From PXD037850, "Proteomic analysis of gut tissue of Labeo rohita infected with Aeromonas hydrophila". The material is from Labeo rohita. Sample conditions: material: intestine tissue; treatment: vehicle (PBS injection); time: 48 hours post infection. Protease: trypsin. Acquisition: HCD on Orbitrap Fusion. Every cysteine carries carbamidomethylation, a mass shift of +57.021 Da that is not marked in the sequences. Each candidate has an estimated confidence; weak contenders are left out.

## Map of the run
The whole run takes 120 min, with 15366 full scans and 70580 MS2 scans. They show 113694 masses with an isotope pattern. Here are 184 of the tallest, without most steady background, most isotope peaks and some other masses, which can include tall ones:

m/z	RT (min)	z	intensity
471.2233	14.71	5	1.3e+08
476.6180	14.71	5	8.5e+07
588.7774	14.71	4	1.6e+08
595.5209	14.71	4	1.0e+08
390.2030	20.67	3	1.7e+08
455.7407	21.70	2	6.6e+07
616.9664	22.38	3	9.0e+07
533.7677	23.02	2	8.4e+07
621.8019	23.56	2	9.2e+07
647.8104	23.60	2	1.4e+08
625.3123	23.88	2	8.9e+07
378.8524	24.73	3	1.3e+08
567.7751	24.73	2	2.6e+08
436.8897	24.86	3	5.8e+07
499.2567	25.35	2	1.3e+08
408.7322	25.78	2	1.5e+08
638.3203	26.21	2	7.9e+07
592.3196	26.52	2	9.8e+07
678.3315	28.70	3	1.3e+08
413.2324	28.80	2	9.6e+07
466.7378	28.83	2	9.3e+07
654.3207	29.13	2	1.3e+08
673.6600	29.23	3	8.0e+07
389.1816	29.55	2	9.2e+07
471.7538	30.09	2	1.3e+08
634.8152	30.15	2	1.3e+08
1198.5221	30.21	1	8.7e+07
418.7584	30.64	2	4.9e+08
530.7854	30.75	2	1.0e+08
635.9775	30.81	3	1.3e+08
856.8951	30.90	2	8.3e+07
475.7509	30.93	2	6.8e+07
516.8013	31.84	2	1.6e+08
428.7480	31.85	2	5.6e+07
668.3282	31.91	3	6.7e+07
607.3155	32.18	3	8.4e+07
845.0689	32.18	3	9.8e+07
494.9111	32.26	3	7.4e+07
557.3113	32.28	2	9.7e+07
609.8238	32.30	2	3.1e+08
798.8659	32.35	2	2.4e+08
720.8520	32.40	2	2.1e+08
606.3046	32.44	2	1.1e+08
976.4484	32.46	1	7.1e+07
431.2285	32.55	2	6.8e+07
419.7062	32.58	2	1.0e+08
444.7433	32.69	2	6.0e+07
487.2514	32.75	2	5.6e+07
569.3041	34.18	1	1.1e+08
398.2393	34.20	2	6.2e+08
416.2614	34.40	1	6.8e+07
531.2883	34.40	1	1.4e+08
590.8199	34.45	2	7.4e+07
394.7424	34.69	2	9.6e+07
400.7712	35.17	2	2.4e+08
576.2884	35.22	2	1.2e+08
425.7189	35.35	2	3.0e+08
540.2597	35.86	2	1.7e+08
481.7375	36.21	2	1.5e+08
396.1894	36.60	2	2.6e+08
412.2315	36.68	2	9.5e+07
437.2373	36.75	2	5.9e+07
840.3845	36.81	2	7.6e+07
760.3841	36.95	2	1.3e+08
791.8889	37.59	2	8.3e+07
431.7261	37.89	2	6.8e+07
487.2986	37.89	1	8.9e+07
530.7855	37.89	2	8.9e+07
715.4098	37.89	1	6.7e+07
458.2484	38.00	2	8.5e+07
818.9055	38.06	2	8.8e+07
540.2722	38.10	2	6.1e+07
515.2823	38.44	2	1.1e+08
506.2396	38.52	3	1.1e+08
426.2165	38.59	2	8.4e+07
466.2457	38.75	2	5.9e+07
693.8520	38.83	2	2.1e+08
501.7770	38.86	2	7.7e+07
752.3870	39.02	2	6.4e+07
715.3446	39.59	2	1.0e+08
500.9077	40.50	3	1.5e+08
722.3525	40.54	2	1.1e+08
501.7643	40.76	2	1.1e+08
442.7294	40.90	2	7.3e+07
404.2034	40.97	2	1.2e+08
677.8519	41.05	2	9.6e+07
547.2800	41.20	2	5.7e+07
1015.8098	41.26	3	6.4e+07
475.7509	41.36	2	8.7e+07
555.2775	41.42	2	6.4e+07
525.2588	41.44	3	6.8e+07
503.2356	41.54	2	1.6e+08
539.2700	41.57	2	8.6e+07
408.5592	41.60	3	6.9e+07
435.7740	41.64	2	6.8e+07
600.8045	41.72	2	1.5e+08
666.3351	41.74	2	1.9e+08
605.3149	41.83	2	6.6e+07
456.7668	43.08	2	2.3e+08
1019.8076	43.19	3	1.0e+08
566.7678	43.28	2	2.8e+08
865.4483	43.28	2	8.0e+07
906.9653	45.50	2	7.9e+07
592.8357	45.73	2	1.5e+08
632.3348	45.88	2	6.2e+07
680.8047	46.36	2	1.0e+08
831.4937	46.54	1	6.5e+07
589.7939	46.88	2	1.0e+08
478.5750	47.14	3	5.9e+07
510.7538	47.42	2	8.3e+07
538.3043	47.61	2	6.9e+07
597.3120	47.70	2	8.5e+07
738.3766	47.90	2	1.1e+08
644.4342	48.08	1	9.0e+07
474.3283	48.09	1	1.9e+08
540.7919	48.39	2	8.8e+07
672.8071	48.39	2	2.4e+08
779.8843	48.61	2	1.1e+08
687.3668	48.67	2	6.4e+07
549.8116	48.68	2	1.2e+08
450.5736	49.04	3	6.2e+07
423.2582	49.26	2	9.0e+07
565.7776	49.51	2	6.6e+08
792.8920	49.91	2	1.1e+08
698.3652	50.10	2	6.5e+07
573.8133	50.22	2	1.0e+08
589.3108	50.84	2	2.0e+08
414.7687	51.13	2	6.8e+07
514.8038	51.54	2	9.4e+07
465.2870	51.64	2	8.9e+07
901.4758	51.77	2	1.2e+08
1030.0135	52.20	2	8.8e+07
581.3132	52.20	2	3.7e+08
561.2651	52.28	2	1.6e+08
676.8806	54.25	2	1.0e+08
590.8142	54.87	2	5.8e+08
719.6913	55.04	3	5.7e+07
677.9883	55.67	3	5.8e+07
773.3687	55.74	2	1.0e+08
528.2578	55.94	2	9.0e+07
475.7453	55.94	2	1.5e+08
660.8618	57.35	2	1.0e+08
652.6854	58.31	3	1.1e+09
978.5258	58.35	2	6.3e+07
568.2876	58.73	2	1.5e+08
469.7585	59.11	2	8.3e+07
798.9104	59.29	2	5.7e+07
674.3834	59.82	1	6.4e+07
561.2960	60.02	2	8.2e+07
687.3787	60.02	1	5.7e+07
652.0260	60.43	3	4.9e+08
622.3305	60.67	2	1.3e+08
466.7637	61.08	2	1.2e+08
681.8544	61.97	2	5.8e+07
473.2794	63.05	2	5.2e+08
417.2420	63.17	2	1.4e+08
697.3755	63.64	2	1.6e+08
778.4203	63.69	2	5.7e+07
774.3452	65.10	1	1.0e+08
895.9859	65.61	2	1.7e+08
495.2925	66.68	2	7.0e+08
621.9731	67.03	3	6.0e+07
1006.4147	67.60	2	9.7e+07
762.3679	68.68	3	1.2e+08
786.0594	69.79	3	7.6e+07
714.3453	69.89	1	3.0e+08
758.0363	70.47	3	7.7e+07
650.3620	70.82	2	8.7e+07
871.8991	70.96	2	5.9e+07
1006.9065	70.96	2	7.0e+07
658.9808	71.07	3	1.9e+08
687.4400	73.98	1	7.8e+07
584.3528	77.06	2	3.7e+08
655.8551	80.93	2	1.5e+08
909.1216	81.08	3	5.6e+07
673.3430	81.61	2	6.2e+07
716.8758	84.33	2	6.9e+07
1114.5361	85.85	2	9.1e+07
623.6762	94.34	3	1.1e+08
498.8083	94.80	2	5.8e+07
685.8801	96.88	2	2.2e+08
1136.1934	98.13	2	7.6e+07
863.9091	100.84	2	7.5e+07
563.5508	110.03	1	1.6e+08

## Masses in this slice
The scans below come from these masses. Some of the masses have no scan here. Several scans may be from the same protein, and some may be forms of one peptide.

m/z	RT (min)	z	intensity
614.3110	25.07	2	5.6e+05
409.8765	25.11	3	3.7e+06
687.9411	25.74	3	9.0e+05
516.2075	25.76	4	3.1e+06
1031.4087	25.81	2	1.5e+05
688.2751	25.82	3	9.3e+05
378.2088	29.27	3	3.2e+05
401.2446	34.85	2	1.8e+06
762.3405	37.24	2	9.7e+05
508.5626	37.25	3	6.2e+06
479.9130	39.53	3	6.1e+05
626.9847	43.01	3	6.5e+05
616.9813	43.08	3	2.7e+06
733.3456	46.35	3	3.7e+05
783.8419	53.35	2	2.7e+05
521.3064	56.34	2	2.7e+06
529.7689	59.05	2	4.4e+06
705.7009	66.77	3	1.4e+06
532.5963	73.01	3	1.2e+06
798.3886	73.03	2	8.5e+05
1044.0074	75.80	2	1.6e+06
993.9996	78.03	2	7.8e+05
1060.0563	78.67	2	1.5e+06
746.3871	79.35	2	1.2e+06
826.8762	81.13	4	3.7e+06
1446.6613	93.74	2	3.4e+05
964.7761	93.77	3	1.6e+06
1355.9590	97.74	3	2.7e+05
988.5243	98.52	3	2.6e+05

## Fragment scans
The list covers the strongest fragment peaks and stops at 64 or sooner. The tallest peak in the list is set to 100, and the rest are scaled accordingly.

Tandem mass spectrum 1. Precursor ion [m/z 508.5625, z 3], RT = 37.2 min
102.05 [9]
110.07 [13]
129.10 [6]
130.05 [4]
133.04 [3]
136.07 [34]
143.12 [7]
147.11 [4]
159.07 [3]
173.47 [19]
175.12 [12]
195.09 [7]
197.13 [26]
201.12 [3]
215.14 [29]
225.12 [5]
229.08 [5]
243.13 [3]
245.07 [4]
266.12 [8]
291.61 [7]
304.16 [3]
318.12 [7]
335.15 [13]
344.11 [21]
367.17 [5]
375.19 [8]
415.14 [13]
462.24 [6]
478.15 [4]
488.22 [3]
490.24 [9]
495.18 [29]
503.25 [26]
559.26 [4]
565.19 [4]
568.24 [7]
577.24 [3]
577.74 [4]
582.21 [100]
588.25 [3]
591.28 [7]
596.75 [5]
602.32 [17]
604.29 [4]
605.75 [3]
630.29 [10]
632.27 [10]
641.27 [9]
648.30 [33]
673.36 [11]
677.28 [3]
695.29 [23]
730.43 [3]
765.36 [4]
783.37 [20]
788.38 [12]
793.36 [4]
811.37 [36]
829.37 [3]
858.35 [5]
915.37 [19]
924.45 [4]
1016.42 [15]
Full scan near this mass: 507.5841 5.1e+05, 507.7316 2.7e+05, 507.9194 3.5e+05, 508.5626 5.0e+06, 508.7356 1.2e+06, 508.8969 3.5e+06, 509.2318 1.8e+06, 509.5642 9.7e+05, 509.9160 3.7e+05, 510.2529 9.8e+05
Leading candidate: ELAGHTGYLSCCR
Certainty: very strong
Competing matches: n/a
Annotated peaks: 582.21 [y4], 811.37 [b8-H2O], 136.07 [imm Y], 648.30 [b7-H2O], 495.18 [y3], 215.14 [a2], 695.29 [y5], 915.37 [y7], 1016.42 [y8], 110.07 [imm H], 335.15 [y2], 175.12 [y1], 632.27 [y11-H2O 2+], 490.24 [b5-H2O], 641.27 [y11 2+], 102.05 [a1], 266.12 [int AGH], 195.09 [int GH], 291.61 [y4 2+], 591.28 [b6-H2O], 568.24 [y9-H2O 2+], 318.12 [y2-NH3], 225.12 [b2-H2O], 367.17 [int AGHT], 858.35 [y6], 596.75 [y10-H2O 2+], 924.45 [b9-H2O], 577.74 [y9 2+ iso1], 478.15 [y3-NH3], 565.19 [y4-NH3], 605.75 [y10 2+], 159.07 [int TG], 677.28 [y5-H2O], 577.24 [y9 2+], 201.12 [int LS], 829.37 [b8], 133.04 [imm C(cam)], 243.13 [b2]

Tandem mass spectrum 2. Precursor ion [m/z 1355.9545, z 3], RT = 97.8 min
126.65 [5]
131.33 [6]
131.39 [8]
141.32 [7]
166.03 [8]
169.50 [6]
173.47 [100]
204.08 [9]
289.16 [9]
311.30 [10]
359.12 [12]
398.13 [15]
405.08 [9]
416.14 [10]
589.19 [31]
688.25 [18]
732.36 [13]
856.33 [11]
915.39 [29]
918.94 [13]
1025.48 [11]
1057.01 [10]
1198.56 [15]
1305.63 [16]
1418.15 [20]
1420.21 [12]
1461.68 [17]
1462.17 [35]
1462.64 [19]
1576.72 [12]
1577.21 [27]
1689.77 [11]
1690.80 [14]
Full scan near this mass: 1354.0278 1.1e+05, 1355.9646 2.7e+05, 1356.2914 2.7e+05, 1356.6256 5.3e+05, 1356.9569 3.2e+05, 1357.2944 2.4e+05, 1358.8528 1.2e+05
Leading candidate: (+42.01)-MEGDGGVNLTQSPETLTEDDVCVIQDTWRPVYENR
Certainty: weak
Competing matches: n/a
Annotated peaks: 589.19 [b6], 915.39 [b9], 1418.15 [y23 2+], 688.25 [b7], 1461.68 [y24 2+], 732.36 [y11 2+], 1689.77 [y28 2+], 1025.48 [y16 2+], 289.16 [y2]

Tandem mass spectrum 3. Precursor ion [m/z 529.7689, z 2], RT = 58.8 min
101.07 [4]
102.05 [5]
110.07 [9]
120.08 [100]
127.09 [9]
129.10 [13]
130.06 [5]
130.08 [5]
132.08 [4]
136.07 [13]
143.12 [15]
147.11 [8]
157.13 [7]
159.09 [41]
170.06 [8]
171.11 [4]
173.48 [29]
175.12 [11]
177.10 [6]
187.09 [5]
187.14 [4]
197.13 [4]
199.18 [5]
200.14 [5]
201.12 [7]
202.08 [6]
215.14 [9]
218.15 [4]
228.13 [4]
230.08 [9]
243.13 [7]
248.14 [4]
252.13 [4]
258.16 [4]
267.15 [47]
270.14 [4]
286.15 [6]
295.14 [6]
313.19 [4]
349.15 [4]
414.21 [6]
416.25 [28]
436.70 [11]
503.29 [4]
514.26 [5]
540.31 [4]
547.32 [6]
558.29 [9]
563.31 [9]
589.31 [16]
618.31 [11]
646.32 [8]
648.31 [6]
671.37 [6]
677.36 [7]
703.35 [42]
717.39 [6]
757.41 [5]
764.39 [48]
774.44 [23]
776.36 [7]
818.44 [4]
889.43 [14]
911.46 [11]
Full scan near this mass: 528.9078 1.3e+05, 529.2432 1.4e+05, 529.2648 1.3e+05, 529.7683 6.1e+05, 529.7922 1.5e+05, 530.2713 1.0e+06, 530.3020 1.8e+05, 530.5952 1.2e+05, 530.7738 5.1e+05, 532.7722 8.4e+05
Leading candidate: FFSNFPTAK
Certainty: very strong
Competing matches: n/a
Annotated peaks: 120.08 [imm F], 764.39 [y7], 267.15 [a2], 416.25 [y4], 129.10 [y1-H2O], 911.46 [y8], 563.31 [y5], 147.11 [y1], 677.36 [y6], 201.12 [y2-NH3], 295.14 [b2], 200.14 [y2-H2O], 130.08 [y1-NH3], 218.15 [y2], 270.14 [int PTA], 349.15 [int FSN]

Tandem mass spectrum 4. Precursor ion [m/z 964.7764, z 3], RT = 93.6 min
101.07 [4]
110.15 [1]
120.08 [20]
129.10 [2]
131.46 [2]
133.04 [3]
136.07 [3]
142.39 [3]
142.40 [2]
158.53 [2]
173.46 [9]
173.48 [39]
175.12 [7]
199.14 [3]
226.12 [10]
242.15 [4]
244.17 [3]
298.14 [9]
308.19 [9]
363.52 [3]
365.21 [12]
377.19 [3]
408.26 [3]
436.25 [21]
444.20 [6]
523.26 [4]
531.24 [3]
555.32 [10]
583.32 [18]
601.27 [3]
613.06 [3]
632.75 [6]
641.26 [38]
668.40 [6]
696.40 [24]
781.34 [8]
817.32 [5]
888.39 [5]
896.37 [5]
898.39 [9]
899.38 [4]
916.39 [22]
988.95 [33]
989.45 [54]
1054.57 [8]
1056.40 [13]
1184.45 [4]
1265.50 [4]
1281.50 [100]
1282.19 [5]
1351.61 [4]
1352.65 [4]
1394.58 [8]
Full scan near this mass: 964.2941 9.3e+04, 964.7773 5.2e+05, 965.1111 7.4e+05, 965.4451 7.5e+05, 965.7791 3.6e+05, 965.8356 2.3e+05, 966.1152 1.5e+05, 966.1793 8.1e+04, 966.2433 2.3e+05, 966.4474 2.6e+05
Leading candidate: DSLQSGN(+0.98)GGVPPIGAFIPQCDEEGQYR
Certainty: strong
Competing matches: n/a
Annotated peaks: 1281.50 [y10], 989.45 [y17 2+ iso1], 641.26 [y10 2+], 988.95 [y17 2+], 916.39 [b10], 436.25 [int PPIGA], 120.08 [imm F], 583.32 [int PPIGAF], 1056.40 [y8], 365.21 [int PPIG], 226.12 [int PQ], 898.39 [b10-H2O], 298.14 [b3-H2O], 308.19 [int PPI], 781.34 [y6], 1394.58 [y11], 175.12 [y1], 632.75 [y10-NH3 2+], 444.20 [b4], 896.37 [y7], 817.32 [b9], 888.39 [a10], 1184.45 [y9], 523.26 [y4], 242.15 [int LQ], 101.07 [imm Q], 531.24 [b5], 136.07 [imm Y], 133.04 [imm C(cam)]

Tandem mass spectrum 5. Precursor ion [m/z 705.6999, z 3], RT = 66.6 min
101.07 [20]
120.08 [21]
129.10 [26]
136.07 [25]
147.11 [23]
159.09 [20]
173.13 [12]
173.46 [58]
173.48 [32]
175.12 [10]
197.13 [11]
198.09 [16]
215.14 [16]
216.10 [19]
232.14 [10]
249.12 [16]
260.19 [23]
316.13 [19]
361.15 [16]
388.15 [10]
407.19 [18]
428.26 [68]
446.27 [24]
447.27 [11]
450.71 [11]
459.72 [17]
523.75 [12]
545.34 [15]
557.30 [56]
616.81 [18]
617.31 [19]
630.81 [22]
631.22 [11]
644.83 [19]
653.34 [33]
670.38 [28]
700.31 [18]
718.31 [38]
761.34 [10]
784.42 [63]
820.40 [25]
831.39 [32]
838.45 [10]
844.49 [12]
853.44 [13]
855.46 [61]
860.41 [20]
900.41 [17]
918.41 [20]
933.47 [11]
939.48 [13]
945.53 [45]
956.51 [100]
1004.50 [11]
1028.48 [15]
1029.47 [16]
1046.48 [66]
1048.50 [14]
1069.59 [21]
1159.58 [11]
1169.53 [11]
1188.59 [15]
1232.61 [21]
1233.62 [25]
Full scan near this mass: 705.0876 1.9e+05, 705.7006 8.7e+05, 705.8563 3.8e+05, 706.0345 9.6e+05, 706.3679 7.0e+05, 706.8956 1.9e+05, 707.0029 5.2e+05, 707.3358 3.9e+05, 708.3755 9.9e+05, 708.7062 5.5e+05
Leading candidate: KACADATLSQITANIEPVGR
Certainty: very strong
Competing matches: n/a
Annotated peaks: 956.51 [y9], 428.26 [y4], 1046.48 [b10], 784.42 [y7], 855.46 [y8], 557.30 [y5], 718.31 [b7], 831.39 [b8], 670.38 [y6], 630.81 [b12 2+], 1069.59 [y10], 101.07 [imm Q], 918.41 [b9], 216.10 [int SQ], 407.19 [b8-H2O 2+], 700.31 [b7-H2O], 459.72 [b9 2+], 900.41 [b9-H2O], 215.14 [int TL], 1029.47 [b10-H2O iso1], 198.09 [int SQ-H2O], 1028.48 [b10-H2O], 939.48 [y9-NH3], 523.75 [b10 2+], 197.13 [int PV], 933.47 [b18-H2O 2+], 1159.58 [b11], 450.71 [b9-H2O 2+], 232.14 [y2], 175.12 [y1]

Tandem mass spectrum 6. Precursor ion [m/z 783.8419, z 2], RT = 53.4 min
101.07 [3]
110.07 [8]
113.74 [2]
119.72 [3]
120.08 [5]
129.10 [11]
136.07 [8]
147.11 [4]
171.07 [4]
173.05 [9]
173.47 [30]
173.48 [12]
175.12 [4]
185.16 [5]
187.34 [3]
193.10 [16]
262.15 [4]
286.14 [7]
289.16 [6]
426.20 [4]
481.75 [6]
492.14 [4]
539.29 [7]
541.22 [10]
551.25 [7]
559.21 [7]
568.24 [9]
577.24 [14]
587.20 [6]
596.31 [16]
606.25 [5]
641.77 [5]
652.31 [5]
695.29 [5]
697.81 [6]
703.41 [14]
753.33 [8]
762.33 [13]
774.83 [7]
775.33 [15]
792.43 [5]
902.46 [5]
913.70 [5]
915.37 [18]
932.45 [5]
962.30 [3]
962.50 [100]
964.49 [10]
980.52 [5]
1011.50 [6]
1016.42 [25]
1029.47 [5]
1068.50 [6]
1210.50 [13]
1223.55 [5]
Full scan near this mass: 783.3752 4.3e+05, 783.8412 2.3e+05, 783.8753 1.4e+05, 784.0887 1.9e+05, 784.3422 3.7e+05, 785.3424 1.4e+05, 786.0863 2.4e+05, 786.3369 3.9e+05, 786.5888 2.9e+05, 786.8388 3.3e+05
Compared with scan 1, the neutral mass is about 43.00 Da heavier. The peaks in common include that scan's y1, y5, y7, y8 and y9 2+. Shifted by that mass: scan 1's b2 to 286.14.
Leading candidate: (+43.01)-ELAGHTGYLSCCR
Certainty: strong
Competing matches: n/a
Annotated peaks: 1016.42 [y8], 915.37 [y7], 775.33 [prec-NH3 2+], 577.24 [y9 2+], 1210.50 [y10], 568.24 [y9-H2O 2+], 173.05 [b1], 110.07 [imm H], 136.07 [imm Y], 774.83 [prec-H2O 2+], 286.14 [b2], 551.25 [b5], 697.81 [y12 2+], 652.31 [b6], 695.29 [y5], 175.12 [y1]

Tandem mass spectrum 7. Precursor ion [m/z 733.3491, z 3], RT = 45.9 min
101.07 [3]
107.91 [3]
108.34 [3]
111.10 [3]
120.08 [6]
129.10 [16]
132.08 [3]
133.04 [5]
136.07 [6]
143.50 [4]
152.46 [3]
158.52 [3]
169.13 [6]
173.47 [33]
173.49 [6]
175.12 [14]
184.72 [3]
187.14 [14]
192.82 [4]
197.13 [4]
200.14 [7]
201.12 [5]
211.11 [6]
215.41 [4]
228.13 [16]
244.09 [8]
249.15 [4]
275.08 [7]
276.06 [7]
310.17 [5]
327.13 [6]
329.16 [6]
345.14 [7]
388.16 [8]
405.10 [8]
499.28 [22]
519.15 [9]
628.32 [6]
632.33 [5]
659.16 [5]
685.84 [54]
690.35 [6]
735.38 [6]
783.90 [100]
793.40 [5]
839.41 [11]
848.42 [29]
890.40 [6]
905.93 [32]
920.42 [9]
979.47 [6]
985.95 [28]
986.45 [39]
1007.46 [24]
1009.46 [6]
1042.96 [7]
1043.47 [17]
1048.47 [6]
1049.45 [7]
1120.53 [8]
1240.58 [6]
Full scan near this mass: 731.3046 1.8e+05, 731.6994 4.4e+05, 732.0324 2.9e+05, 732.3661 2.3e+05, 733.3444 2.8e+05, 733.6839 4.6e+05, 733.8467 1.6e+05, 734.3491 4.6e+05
Leading candidate: INCDEPVPVQRPETVCER
Certainty: very strong
Competing matches: n/a
Annotated peaks: 783.90 [y13 2+], 685.84 [y11 2+], 986.45 [y16 2+ iso1], 905.93 [y15 2+], 848.42 [y14 2+], 985.95 [y16 2+], 1043.47 [y17 2+ iso1], 228.13 [b2], 175.12 [y1], 839.41 [y14-H2O 2+], 519.15 [int NCDE], 388.16 [b3], 405.10 [int CDE], 276.06 [int CD], 200.14 [a2], 1042.96 [y17 2+], 275.08 [int NC], 735.38 [y12 2+], 211.11 [b2-NH3], 169.13 [int PV-CO], 890.40 [y7], 133.04 [imm C(cam)], 201.12 [int TV], 197.13 [int PV], 101.07 [imm Q]

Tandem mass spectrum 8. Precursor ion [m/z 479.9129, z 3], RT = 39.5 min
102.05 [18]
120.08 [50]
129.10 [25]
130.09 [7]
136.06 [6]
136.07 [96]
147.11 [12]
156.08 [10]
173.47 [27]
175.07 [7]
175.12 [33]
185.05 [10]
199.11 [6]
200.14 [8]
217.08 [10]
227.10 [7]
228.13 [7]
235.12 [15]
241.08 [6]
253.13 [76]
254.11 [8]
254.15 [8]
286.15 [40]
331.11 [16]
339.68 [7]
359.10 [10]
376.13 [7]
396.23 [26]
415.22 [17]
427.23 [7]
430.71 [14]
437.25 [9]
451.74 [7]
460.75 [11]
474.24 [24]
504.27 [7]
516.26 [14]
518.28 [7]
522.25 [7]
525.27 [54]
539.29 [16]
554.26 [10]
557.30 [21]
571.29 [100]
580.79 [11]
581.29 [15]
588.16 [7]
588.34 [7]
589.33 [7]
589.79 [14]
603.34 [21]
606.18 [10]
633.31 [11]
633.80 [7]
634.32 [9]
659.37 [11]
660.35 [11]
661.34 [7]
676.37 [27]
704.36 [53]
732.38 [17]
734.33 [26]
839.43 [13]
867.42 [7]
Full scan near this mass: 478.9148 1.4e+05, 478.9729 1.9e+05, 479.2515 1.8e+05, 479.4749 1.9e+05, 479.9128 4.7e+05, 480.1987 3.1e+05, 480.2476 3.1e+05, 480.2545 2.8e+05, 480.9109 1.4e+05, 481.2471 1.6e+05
Leading candidate: RAEVTFYPGNQR
Certainty: strong
Competing matches: n/a
Annotated peaks: 571.29 [y5], 136.07 [imm Y], 704.36 [b6], 120.08 [imm F], 286.15 [y5 2+], 175.12 [y1], 676.37 [a6], 474.24 [y4], 557.30 [b5], 102.05 [imm E], 539.29 [b5-H2O], 839.43 [a7], 554.26 [y5-NH3], 867.42 [b7]

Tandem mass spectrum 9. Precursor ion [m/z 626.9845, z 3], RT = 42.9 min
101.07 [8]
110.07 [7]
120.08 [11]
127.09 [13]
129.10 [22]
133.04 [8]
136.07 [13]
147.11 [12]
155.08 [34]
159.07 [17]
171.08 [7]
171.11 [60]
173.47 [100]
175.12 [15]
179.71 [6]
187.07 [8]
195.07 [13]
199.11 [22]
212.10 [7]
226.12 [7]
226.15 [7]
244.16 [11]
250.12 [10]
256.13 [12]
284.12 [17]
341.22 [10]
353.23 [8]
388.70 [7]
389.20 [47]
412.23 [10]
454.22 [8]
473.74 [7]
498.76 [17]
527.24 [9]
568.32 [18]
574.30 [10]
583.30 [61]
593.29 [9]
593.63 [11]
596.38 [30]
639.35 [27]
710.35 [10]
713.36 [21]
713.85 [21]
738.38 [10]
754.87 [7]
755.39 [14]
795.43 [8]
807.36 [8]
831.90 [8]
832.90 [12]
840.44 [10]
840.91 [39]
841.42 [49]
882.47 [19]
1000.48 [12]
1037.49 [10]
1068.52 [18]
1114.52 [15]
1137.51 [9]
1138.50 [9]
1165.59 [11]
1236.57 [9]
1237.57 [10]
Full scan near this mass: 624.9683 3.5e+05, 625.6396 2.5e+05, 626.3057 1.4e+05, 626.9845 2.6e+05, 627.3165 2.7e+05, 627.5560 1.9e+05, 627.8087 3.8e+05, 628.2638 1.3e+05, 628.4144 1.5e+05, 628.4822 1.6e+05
Leading candidate: TPPGTPTINCDEPVRPK
Certainty: very strong
Competing matches: n/a
Annotated peaks: 171.11 [a2], 841.42 [y15 2+ iso1], 840.91 [y15 2+], 596.38 [y5], 199.11 [b2], 129.10 [y1-H2O], 713.85 [y12 2+ iso1], 713.36 [y12 2+], 1114.52 [y9], 1000.48 [y8], 256.13 [int PGT], 147.11 [y1], 593.63 [y16 3+ iso1], 244.16 [y2], 840.44 [y7], 593.29 [y16 3+], 454.22 [b5], 133.04 [imm C(cam)], 353.23 [int PVR], 754.87 [y13-H2O 2+], 226.15 [y2-H2O]

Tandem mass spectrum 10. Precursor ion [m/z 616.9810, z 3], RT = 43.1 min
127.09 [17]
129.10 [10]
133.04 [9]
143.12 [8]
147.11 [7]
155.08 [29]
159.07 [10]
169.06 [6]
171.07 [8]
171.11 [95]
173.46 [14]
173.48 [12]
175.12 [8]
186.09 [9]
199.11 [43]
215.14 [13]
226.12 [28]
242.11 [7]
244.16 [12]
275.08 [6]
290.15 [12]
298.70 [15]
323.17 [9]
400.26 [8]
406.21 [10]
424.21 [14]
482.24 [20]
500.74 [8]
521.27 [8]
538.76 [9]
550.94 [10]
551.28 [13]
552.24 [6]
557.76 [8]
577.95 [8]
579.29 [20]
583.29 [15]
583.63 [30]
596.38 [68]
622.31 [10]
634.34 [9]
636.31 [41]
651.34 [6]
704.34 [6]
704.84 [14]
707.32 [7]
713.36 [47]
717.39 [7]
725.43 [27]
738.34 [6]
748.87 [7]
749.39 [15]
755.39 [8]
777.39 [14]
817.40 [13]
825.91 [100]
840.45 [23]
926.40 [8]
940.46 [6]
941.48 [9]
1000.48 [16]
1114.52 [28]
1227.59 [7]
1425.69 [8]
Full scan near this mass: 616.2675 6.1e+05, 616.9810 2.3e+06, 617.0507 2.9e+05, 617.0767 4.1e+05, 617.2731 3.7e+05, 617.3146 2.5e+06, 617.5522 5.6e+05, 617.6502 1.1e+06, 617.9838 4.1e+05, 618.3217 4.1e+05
Leading candidate: TPPGAPTINCDEPVRPK
Certainty: very strong
Competing matches: n/a
Annotated peaks: 825.91 [y15 2+], 171.11 [a2], 596.38 [y5], 713.36 [y12 2+], 199.11 [b2], 583.63 [y16 3+ iso1], 155.08 [int PG], 1114.52 [y9], 226.12 [int PGA], 725.43 [y6], 840.45 [y7], 127.09 [int PG-CO], 1000.48 [y8], 298.70 [y5 2+], 583.29 [y16 3+], 424.21 [b5], 704.84 [y12-NH3 2+], 777.39 [y14 2+], 817.40 [y15-NH3 2+], 551.28 [y15 3+ iso1], 215.14 [int TI], 244.16 [y2], 129.10 [y1-H2O], 406.21 [b5-H2O], 622.31 [b7], 550.94 [y15 3+], 323.17 [int PPGA], 133.04 [imm C(cam)], 400.26 [y3], 1425.69 [y12], 557.76 [y9 2+], 521.27 [b6], 500.74 [y8 2+], 748.87 [y13 2+], 147.11 [y1], 717.39 [b8-H2O], 275.08 [int NC]

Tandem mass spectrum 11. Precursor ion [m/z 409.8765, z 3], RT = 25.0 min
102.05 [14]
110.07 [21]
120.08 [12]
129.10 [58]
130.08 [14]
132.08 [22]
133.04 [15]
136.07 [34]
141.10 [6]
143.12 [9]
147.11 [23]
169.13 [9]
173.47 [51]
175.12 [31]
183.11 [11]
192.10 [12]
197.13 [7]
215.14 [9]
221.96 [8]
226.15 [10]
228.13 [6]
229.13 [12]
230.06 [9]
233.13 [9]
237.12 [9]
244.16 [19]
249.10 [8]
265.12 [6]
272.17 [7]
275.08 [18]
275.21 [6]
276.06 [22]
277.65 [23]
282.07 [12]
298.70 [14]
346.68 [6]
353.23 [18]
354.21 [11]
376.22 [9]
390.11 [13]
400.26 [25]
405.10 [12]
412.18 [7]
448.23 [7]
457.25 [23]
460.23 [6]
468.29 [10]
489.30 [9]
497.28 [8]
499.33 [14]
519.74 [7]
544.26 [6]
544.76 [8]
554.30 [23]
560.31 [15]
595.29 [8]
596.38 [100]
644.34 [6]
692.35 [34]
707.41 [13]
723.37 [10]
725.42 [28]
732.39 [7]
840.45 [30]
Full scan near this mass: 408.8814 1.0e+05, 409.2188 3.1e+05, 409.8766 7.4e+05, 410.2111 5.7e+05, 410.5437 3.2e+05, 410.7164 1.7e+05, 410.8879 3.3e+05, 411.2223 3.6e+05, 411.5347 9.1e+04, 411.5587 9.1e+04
Compared with scan 10, this peptide measures about 621.31 Da lighter. Recurring here: that scan's y1, y2, y3, y5, y5 2+, y6 and y7.
Leading candidate: INCDEPVRPK
Certainty: very strong
Competing matches: n/a
Annotated peaks: 596.38 [y5], 129.10 [y1-H2O], 840.45 [y7], 725.42 [y6], 400.26 [y3], 147.11 [y1], 244.16 [y2], 353.23 [int PVR], 133.04 [imm C(cam)], 102.05 [imm E], 130.08 [y1-NH3], 499.33 [y4], 298.70 [y5 2+], 707.41 [y6-H2O], 390.11 [int NCD], 405.10 [int CDE], 354.21 [y6-H2O 2+], 226.15 [y2-H2O], 228.13 [b2]

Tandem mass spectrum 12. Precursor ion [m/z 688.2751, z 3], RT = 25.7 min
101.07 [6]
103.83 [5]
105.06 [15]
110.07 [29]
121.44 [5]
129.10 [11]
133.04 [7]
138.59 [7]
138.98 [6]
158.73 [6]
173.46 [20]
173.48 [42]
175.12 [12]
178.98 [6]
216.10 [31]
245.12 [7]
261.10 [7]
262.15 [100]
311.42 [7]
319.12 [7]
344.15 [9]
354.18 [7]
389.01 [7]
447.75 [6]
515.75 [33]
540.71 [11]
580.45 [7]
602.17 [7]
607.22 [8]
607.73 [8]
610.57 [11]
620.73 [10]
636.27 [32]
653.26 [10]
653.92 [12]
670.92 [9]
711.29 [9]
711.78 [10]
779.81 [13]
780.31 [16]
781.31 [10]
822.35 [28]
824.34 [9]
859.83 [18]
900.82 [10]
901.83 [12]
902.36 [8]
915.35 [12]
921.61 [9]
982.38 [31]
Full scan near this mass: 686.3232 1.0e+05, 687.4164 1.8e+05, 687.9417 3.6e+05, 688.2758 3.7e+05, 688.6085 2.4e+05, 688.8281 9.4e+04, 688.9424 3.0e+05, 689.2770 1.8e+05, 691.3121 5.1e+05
Leading candidate: SQQCHGSTGHCWCVDSR with an M+1 precursor
Certainty: very strong
Competing matches: n/a
Annotated peaks: 262.15 [y2], 636.27 [y5], 216.10 [b2], 982.38 [y7], 110.07 [imm H], 822.35 [y6], 859.83 [y14 2+], 780.31 [y13 2+ iso1], 779.81 [y13 2+], 175.12 [y1], 915.35 [y15-NH3 2+], 540.71 [b10 2+], 620.73 [b11 2+], 900.82 [b15 2+], 711.29 [y12 2+], 344.15 [b3], 133.04 [imm C(cam)], 245.12 [y2-NH3], 101.07 [imm Q]

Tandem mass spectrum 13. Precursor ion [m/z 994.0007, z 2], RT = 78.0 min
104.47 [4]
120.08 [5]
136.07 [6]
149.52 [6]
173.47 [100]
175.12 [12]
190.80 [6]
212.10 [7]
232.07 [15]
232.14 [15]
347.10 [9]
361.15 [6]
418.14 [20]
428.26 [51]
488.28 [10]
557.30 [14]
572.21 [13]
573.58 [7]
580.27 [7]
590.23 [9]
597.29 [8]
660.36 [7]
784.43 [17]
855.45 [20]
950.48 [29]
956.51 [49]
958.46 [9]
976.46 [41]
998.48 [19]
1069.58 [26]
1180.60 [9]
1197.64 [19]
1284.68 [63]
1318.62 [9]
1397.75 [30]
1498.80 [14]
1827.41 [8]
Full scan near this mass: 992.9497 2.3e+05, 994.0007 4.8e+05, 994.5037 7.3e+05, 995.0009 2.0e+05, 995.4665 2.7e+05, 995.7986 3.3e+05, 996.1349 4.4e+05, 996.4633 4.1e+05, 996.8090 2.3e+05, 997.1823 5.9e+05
Against scan 5, the neutral mass is about 128.09 Da lighter. Recurring here: scan 5's y1, y2, y4, y5, y7, y8, y9 and y10. Shifted by that mass: scan 5's b7 to 590.23 (b6 here).
Leading candidate: ACADATLSQITANIEPVGR
Certainty: very strong
Competing matches: n/a
Annotated peaks: 1284.68 [y12], 428.26 [y4], 956.51 [y9], 1397.75 [y13], 1069.58 [y10], 418.14 [b4], 855.45 [y8], 1197.64 [y11], 784.43 [y7], 232.07 [b2], 232.14 [y2], 557.30 [y5], 1498.80 [y14], 572.21 [b6-H2O], 175.12 [y1], 347.10 [int CAD], 958.46 [y18 2+], 590.23 [b6], 1180.60 [y11-NH3]

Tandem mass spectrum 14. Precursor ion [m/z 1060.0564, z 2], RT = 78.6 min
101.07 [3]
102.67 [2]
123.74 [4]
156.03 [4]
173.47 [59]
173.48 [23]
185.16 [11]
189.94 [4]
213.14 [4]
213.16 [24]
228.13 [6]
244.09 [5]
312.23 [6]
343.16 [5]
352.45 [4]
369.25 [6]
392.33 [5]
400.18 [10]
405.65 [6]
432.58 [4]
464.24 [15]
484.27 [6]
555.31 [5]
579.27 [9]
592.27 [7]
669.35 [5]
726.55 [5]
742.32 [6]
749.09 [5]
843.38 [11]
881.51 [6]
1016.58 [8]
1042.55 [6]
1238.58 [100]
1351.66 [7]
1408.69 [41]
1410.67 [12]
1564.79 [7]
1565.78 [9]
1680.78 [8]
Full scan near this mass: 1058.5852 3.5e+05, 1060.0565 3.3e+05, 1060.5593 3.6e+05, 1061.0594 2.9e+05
Leading candidate: VLVQDGVGLPNALTYDSTTR
Certainty: very strong
Competing matches: n/a
Annotated peaks: 1238.58 [y11], 1408.69 [y13], 213.16 [b2], 464.24 [y4], 185.16 [a2], 843.38 [y7], 400.18 [int VQDG], 579.27 [y5], 1564.79 [y15], 1351.66 [y12], 312.23 [b3], 742.32 [y6], 228.13 [int VQ], 881.51 [b9], 244.09 [int QD], 555.31 [b5], 101.07 [imm Q]

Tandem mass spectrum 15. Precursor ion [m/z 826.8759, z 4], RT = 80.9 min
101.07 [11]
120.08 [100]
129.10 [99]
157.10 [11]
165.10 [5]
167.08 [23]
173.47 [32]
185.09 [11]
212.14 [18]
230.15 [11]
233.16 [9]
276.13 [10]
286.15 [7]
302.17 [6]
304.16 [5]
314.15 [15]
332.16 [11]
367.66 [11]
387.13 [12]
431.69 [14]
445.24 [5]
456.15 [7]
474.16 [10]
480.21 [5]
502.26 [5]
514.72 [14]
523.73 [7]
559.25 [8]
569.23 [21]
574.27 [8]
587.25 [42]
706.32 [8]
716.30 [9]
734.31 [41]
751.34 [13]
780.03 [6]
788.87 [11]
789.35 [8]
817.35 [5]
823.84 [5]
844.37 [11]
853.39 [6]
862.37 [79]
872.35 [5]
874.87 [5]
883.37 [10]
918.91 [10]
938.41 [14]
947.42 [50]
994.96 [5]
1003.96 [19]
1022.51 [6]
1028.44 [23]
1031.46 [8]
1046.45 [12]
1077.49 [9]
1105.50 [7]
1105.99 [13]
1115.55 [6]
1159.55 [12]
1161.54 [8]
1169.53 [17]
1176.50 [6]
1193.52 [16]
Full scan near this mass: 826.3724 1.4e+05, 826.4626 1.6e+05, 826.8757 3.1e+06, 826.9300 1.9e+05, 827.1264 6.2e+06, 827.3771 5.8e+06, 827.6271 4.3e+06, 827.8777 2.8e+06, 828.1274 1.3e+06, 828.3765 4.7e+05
Leading candidate: no confident match

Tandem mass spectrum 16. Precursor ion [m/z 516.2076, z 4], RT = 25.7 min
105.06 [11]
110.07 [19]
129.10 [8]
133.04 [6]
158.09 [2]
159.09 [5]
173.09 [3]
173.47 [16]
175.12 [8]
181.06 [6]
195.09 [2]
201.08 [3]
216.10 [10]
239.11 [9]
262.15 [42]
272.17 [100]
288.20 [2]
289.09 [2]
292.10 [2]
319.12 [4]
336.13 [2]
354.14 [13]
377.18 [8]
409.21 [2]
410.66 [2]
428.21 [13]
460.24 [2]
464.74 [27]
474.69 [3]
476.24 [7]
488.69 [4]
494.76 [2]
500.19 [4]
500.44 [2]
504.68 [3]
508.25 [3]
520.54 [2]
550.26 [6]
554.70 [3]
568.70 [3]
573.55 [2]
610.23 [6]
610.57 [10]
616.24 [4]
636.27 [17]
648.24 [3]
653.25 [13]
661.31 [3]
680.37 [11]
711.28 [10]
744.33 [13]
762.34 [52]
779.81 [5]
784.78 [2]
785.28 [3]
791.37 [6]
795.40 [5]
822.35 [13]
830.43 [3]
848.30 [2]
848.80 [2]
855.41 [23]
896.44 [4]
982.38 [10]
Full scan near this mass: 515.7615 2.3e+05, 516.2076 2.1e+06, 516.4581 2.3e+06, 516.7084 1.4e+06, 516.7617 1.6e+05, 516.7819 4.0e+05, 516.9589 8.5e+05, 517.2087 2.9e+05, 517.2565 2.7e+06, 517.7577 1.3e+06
Leading candidate: SQQCHGSTGHCWCVDSR
Certainty: very strong
Competing matches: n/a
Annotated peaks: 262.15 [y2], 110.07 [imm H], 636.27 [y5], 822.35 [y6], 711.28 [y12 2+], 982.38 [y7], 216.10 [b2], 377.18 [y3], 175.12 [y1], 476.24 [y4], 133.04 [imm C(cam)], 779.81 [y13 2+], 159.09 [imm W], 616.24 [y15 3+], 785.28 [b13-NH3 2+], 784.78 [b13-H2O 2+], 158.09 [y1-NH3], 573.55 [y14 3+]

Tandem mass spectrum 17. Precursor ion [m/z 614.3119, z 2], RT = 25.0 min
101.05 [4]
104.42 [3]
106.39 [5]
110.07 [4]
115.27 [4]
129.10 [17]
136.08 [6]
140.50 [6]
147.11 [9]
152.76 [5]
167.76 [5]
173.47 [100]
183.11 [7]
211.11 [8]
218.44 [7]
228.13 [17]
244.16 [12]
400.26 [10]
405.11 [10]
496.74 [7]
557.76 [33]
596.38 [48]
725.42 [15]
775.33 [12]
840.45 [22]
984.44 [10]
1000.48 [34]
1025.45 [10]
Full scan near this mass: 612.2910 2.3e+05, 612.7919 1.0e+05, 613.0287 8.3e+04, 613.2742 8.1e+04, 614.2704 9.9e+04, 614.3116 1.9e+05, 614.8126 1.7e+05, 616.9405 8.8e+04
The same neutral mass as scan 11, at another charge and at about the same time. The peaks in common include scan 11's b2, y1, y2, y3, y5, y6 and y7.
Leading candidate: INCDEPVRPK
Certainty: very strong
Competing matches: n/a
Annotated peaks: 596.38 [y5], 1000.48 [y8], 557.76 [y9 2+], 840.45 [y7], 228.13 [b2], 129.10 [y1-H2O], 725.42 [y6], 244.16 [y2], 400.26 [y3], 984.44 [b8], 147.11 [y1], 211.11 [b2-NH3]

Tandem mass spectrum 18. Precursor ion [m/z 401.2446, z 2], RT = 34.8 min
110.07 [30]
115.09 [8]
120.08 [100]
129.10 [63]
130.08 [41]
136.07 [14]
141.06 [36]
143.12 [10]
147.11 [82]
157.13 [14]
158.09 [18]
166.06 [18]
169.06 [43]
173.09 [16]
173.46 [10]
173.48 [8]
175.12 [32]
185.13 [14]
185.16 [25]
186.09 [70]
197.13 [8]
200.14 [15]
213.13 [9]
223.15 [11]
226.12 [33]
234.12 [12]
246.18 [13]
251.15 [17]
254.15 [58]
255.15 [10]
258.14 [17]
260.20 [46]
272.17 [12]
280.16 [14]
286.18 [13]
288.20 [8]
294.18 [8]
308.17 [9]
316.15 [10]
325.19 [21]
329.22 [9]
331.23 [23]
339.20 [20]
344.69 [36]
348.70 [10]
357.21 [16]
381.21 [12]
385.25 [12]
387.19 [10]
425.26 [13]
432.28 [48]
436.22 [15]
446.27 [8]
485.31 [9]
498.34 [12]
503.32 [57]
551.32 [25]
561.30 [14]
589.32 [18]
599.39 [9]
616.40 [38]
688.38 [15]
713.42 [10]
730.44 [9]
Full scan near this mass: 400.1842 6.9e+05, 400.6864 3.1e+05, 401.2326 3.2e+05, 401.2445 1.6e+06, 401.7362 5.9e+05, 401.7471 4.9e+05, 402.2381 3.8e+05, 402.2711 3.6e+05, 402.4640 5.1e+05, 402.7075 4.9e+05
Leading candidate: ANLATAIK
Certainty: very strong
Competing matches: n/a
Annotated peaks: 147.11 [y1], 186.09 [b2], 129.10 [y1-H2O], 503.32 [y5], 432.28 [y4], 260.20 [y2], 169.06 [b2-NH3], 130.08 [y1-NH3], 616.40 [y6], 331.23 [y3], 158.09 [a2], 357.21 [y7-NH3 2+], 286.18 [int LAT], 713.42 [y7-NH3], 730.44 [y7], 485.31 [y5-H2O]

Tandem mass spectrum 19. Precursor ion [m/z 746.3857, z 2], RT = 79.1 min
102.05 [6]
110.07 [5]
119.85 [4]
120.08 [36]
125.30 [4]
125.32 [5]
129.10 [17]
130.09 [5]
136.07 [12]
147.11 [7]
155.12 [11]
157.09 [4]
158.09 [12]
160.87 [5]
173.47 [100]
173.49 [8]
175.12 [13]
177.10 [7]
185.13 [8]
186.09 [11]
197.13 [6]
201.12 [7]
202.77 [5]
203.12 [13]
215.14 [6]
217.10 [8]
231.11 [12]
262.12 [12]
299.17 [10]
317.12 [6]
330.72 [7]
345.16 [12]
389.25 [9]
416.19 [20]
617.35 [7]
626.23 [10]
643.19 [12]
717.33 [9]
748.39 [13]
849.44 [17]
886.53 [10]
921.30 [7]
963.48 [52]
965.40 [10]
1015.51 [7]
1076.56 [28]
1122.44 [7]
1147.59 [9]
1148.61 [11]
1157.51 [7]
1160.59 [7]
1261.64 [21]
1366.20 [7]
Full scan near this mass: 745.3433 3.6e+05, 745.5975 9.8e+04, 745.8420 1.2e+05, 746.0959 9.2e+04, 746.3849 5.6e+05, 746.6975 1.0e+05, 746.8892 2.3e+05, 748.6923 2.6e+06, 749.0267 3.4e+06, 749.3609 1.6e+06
Leading candidate: VMNAINTMVETLR
Certainty: very strong
Competing matches: n/a
Annotated peaks: 963.48 [y8], 1076.56 [y9], 1261.64 [y11], 416.19 [b4], 849.44 [y7], 203.12 [a2], 748.39 [y6], 175.12 [y1], 345.16 [b3], 158.09 [y1-NH3], 231.11 [b2], 299.17 [int NAI], 1147.59 [y10], 389.25 [y3], 617.35 [y5], 317.12 [int MNA], 102.05 [imm E]

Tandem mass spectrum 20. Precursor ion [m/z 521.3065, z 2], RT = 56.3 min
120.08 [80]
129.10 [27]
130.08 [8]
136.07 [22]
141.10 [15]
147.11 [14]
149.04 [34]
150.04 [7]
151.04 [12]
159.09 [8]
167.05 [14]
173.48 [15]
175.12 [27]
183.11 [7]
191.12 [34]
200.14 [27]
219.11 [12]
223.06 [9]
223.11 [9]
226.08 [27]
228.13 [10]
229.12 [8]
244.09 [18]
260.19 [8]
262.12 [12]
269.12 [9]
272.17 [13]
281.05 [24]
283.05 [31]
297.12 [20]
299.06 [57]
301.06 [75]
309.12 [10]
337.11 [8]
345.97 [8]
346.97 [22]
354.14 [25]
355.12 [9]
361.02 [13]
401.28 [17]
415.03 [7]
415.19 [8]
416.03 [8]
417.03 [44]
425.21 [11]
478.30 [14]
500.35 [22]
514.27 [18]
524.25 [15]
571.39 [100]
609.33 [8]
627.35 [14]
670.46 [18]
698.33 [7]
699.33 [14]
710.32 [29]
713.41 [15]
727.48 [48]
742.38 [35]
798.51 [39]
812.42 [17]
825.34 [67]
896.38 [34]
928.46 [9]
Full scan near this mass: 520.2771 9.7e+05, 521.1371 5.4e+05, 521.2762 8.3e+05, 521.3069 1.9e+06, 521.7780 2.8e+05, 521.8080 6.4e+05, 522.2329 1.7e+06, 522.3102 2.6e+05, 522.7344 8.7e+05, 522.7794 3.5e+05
Leading candidate: ENAGVAVLIR
Certainty: very strong
Competing matches: n/a
Annotated peaks: 571.39 [y5], 727.48 [y7], 798.51 [y8], 226.08 [b2-H2O], 175.12 [y1], 354.14 [b4-H2O], 500.35 [y4], 297.12 [b3-H2O], 244.09 [b2], 670.46 [y6], 401.28 [y3], 228.13 [int AGV], 355.12 [b4-NH3]

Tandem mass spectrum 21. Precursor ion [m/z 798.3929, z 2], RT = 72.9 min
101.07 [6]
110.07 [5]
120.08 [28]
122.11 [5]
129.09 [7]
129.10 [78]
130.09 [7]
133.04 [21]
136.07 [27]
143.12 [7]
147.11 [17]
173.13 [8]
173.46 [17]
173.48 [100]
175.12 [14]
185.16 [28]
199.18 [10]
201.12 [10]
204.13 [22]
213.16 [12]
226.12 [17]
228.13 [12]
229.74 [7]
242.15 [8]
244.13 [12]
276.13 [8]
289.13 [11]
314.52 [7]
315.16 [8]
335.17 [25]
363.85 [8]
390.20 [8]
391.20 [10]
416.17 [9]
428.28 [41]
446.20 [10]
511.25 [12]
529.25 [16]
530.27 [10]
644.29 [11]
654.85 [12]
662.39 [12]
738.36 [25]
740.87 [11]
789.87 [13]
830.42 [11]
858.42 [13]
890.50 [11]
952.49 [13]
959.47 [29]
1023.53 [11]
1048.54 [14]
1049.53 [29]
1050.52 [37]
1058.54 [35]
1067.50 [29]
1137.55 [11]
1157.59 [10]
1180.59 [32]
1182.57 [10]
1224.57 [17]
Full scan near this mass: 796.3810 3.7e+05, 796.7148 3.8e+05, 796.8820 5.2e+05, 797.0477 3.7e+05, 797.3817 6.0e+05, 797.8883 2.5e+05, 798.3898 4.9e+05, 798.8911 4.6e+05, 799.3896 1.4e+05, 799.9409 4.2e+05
Leading candidate: DGDKLDTIFQQMGK
Certainty: very strong
Competing matches: n/a
Annotated peaks: 129.10 [y1-H2O], 1180.59 [y10], 1067.50 [y9], 120.08 [imm F], 738.36 [y6], 335.17 [y3], 204.13 [y2], 147.11 [y1], 529.25 [b5], 952.49 [y8], 858.42 [b8], 789.87 [prec-NH3 2+], 511.25 [b5-H2O], 654.85 [y11 2+], 740.87 [y13 2+], 644.29 [b6], 830.42 [a8], 446.20 [y4-NH3], 416.17 [b4], 130.09 [y1-NH3], 101.07 [imm Q]

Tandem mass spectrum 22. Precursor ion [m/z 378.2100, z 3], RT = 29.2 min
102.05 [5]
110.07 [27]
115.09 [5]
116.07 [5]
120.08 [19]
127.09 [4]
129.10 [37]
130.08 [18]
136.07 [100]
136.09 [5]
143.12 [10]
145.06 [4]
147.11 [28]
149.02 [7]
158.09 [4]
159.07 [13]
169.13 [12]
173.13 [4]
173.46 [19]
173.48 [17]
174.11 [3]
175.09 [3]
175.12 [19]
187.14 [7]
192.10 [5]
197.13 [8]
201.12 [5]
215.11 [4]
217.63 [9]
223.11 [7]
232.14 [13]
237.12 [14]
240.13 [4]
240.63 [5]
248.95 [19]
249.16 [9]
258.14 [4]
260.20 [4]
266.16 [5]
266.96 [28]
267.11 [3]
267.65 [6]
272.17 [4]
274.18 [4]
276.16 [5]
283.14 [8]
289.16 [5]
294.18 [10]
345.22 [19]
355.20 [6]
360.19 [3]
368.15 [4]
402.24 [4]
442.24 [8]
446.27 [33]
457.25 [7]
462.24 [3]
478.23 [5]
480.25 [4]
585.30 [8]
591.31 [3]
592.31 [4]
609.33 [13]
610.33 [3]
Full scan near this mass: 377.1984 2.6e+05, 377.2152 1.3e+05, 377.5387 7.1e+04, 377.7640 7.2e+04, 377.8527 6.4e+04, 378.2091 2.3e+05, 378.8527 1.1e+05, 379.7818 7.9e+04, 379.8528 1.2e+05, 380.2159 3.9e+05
Leading candidate: HKVDPVYFK
Certainty: strong
Competing matches: n/a
Annotated peaks: 136.07 [imm Y], 129.10 [y1-H2O], 147.11 [y1], 110.07 [imm H], 120.08 [imm F], 130.08 [y1-NH3], 294.18 [y2], 457.25 [y3], 240.63 [b4 2+], 289.16 [b5 2+], 266.16 [b2], 480.25 [b4], 174.11 [b3-H2O 2+], 462.24 [b4-H2O], 360.19 [int PVY]

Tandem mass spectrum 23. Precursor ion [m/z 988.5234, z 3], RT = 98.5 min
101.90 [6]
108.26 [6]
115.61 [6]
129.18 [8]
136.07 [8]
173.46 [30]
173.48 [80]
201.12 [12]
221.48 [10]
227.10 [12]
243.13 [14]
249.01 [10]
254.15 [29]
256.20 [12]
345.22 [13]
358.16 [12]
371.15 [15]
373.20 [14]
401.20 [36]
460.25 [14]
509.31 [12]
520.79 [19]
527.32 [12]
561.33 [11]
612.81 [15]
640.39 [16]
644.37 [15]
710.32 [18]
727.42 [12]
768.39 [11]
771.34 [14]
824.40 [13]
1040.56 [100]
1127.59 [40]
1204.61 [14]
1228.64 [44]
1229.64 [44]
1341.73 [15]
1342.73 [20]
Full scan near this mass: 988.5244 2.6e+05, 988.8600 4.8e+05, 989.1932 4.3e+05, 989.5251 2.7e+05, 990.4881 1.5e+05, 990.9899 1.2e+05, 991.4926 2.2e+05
Leading candidate: ASLEPGSEPEIIINTALTSPEGLAIDVAR
Certainty: strong
Competing matches: n/a
Annotated peaks: 1040.56 [y10], 1229.64 [y12 iso1], 1228.64 [y12], 1127.59 [y11], 401.20 [b4], 254.15 [b3-H2O], 1342.73 [y13 iso1], 520.79 [y10 2+], 644.37 [y6], 1341.73 [y13], 371.15 [int EPGS], 460.25 [y4], 771.34 [b8], 373.20 [a4], 243.13 [int LE], 345.22 [y3], 201.12 [int SL], 227.10 [int EP]

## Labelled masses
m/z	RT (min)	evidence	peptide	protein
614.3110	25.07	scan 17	INCDEPVRPK	Nidogen-2 isoform X1 (A0A498LTT6)
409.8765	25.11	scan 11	INCDEPVRPK	Nidogen-2 isoform X1 (A0A498LTT6)
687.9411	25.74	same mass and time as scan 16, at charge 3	SQQCHGSTGHCWCVDSR	Nidogen-2 isoform X1 (A0A498LTT6)
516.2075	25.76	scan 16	SQQCHGSTGHCWCVDSR	Nidogen-2 isoform X1 (A0A498LTT6)
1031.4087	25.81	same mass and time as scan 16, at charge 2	SQQCHGSTGHCWCVDSR	Nidogen-2 isoform X1 (A0A498LTT6)
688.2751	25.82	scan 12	SQQCHGSTGHCWCVDSR with an M+1 precursor	Nidogen-2 isoform X1 (A0A498LTT6)
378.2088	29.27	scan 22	HKVDPVYFK	superoxide dismutase (A0A498MCJ2)
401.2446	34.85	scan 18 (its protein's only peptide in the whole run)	ANLATAIK	Mamu class II histocompatibility DR alpha chain-like protein (A0A498LQL8) (rests on one peptide)
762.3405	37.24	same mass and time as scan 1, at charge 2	ELAGHTGYLSCCR	Guanine nucleotide-binding protein G(I)/G(S)/G(T) subunit beta-1 (A0ABQ8MFW6)
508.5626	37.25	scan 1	ELAGHTGYLSCCR	Guanine nucleotide-binding protein G(I)/G(S)/G(T) subunit beta-1 (A0ABQ8MFW6)
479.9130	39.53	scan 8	RAEVTFYPGNQR	Nidogen-2 isoform X1 (A0A498LTT6)
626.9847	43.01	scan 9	TPPGTPTINCDEPVRPK	Nidogen-2 isoform X1 (A0A498LTT6)
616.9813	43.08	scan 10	TPPGAPTINCDEPVRPK	Nidogen-2 isoform X1 (A0A498LTT6)
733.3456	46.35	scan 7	INCDEPVPVQRPETVCER	Nidogen-2 isoform X1 (A0A498LTT6)
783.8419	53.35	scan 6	(+43.01)-ELAGHTGYLSCCR	Guanine nucleotide-binding protein G(I)/G(S)/G(T) subunit beta-1 (A0ABQ8MFW6)
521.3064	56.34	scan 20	ENAGVAVLIR	superoxide dismutase (A0A498MCJ2)
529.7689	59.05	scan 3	FFSNFPTAK	superoxide dismutase (A0A498MCJ2)
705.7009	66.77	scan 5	KACADATLSQITANIEPVGR	Guanine nucleotide-binding protein G(I)/G(S)/G(T) subunit beta-1 (A0ABQ8MFW6)
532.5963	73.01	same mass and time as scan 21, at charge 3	DGDKLDTIFQQMGK	superoxide dismutase (A0A498MCJ2)
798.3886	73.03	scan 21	DGDKLDTIFQQMGK	superoxide dismutase (A0A498MCJ2)
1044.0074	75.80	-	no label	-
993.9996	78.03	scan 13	ACADATLSQITANIEPVGR	Guanine nucleotide-binding protein G(I)/G(S)/G(T) subunit beta-1 (A0ABQ8MFW6)
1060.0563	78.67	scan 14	VLVQDGVGLPNALTYDSTTR	Nidogen-2 isoform X1 (A0A498LTT6)
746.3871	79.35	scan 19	VMNAINTMVETLR	superoxide dismutase (A0A498MCJ2)
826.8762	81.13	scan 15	no label	-
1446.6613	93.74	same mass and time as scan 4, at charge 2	DSLQSGN(+0.98)GGVPPIGAFIPQCDEEGQYR	Nidogen-2 isoform X1 (A0A498LTT6)
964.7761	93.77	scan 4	DSLQSGN(+0.98)GGVPPIGAFIPQCDEEGQYR	Nidogen-2 isoform X1 (A0A498LTT6)
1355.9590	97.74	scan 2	(+42.01)-MEGDGGVNLTQSPETLTEDDVCVIQDTWRPVYENR (uncertain)	superoxide dismutase (A0A498MCJ2), if the peptide is right
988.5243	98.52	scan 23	ASLEPGSEPEIIINTALTSPEGLAIDVAR	Nidogen-2 isoform X1 (A0A498LTT6)

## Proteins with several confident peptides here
- Scans 1, 5, 6 and 13: 3 peptides of Guanine nucleotide-binding protein G(I)/G(S)/G(T) subunit beta-1 (H4Q32_006715, A0ABQ8MFW6). These scans cover residues 23-42 and 138-150 of its 340 residues.
- Scans 3, 19, 20, 21 and 22: 5 peptides of superoxide dismutase (ROHU_008806, A0A498MCJ2). These scans cover residues 36-54, 82-108 and 114-122 of its 177 residues. Scan 2 may belong here too.
- Scans 4, 7, 8, 9, 10, 11, 12, 14, 16, 17 and 23: 9 peptides of Nidogen-2 isoform X1 (ROHU_011376, A0A498LTT6). These scans cover residues 546-557, 956-972, 1007-1023, 1032-1048, 1208-1234, 1723-1740, 1888-1916 and 1986-2005 of its 2089 residues.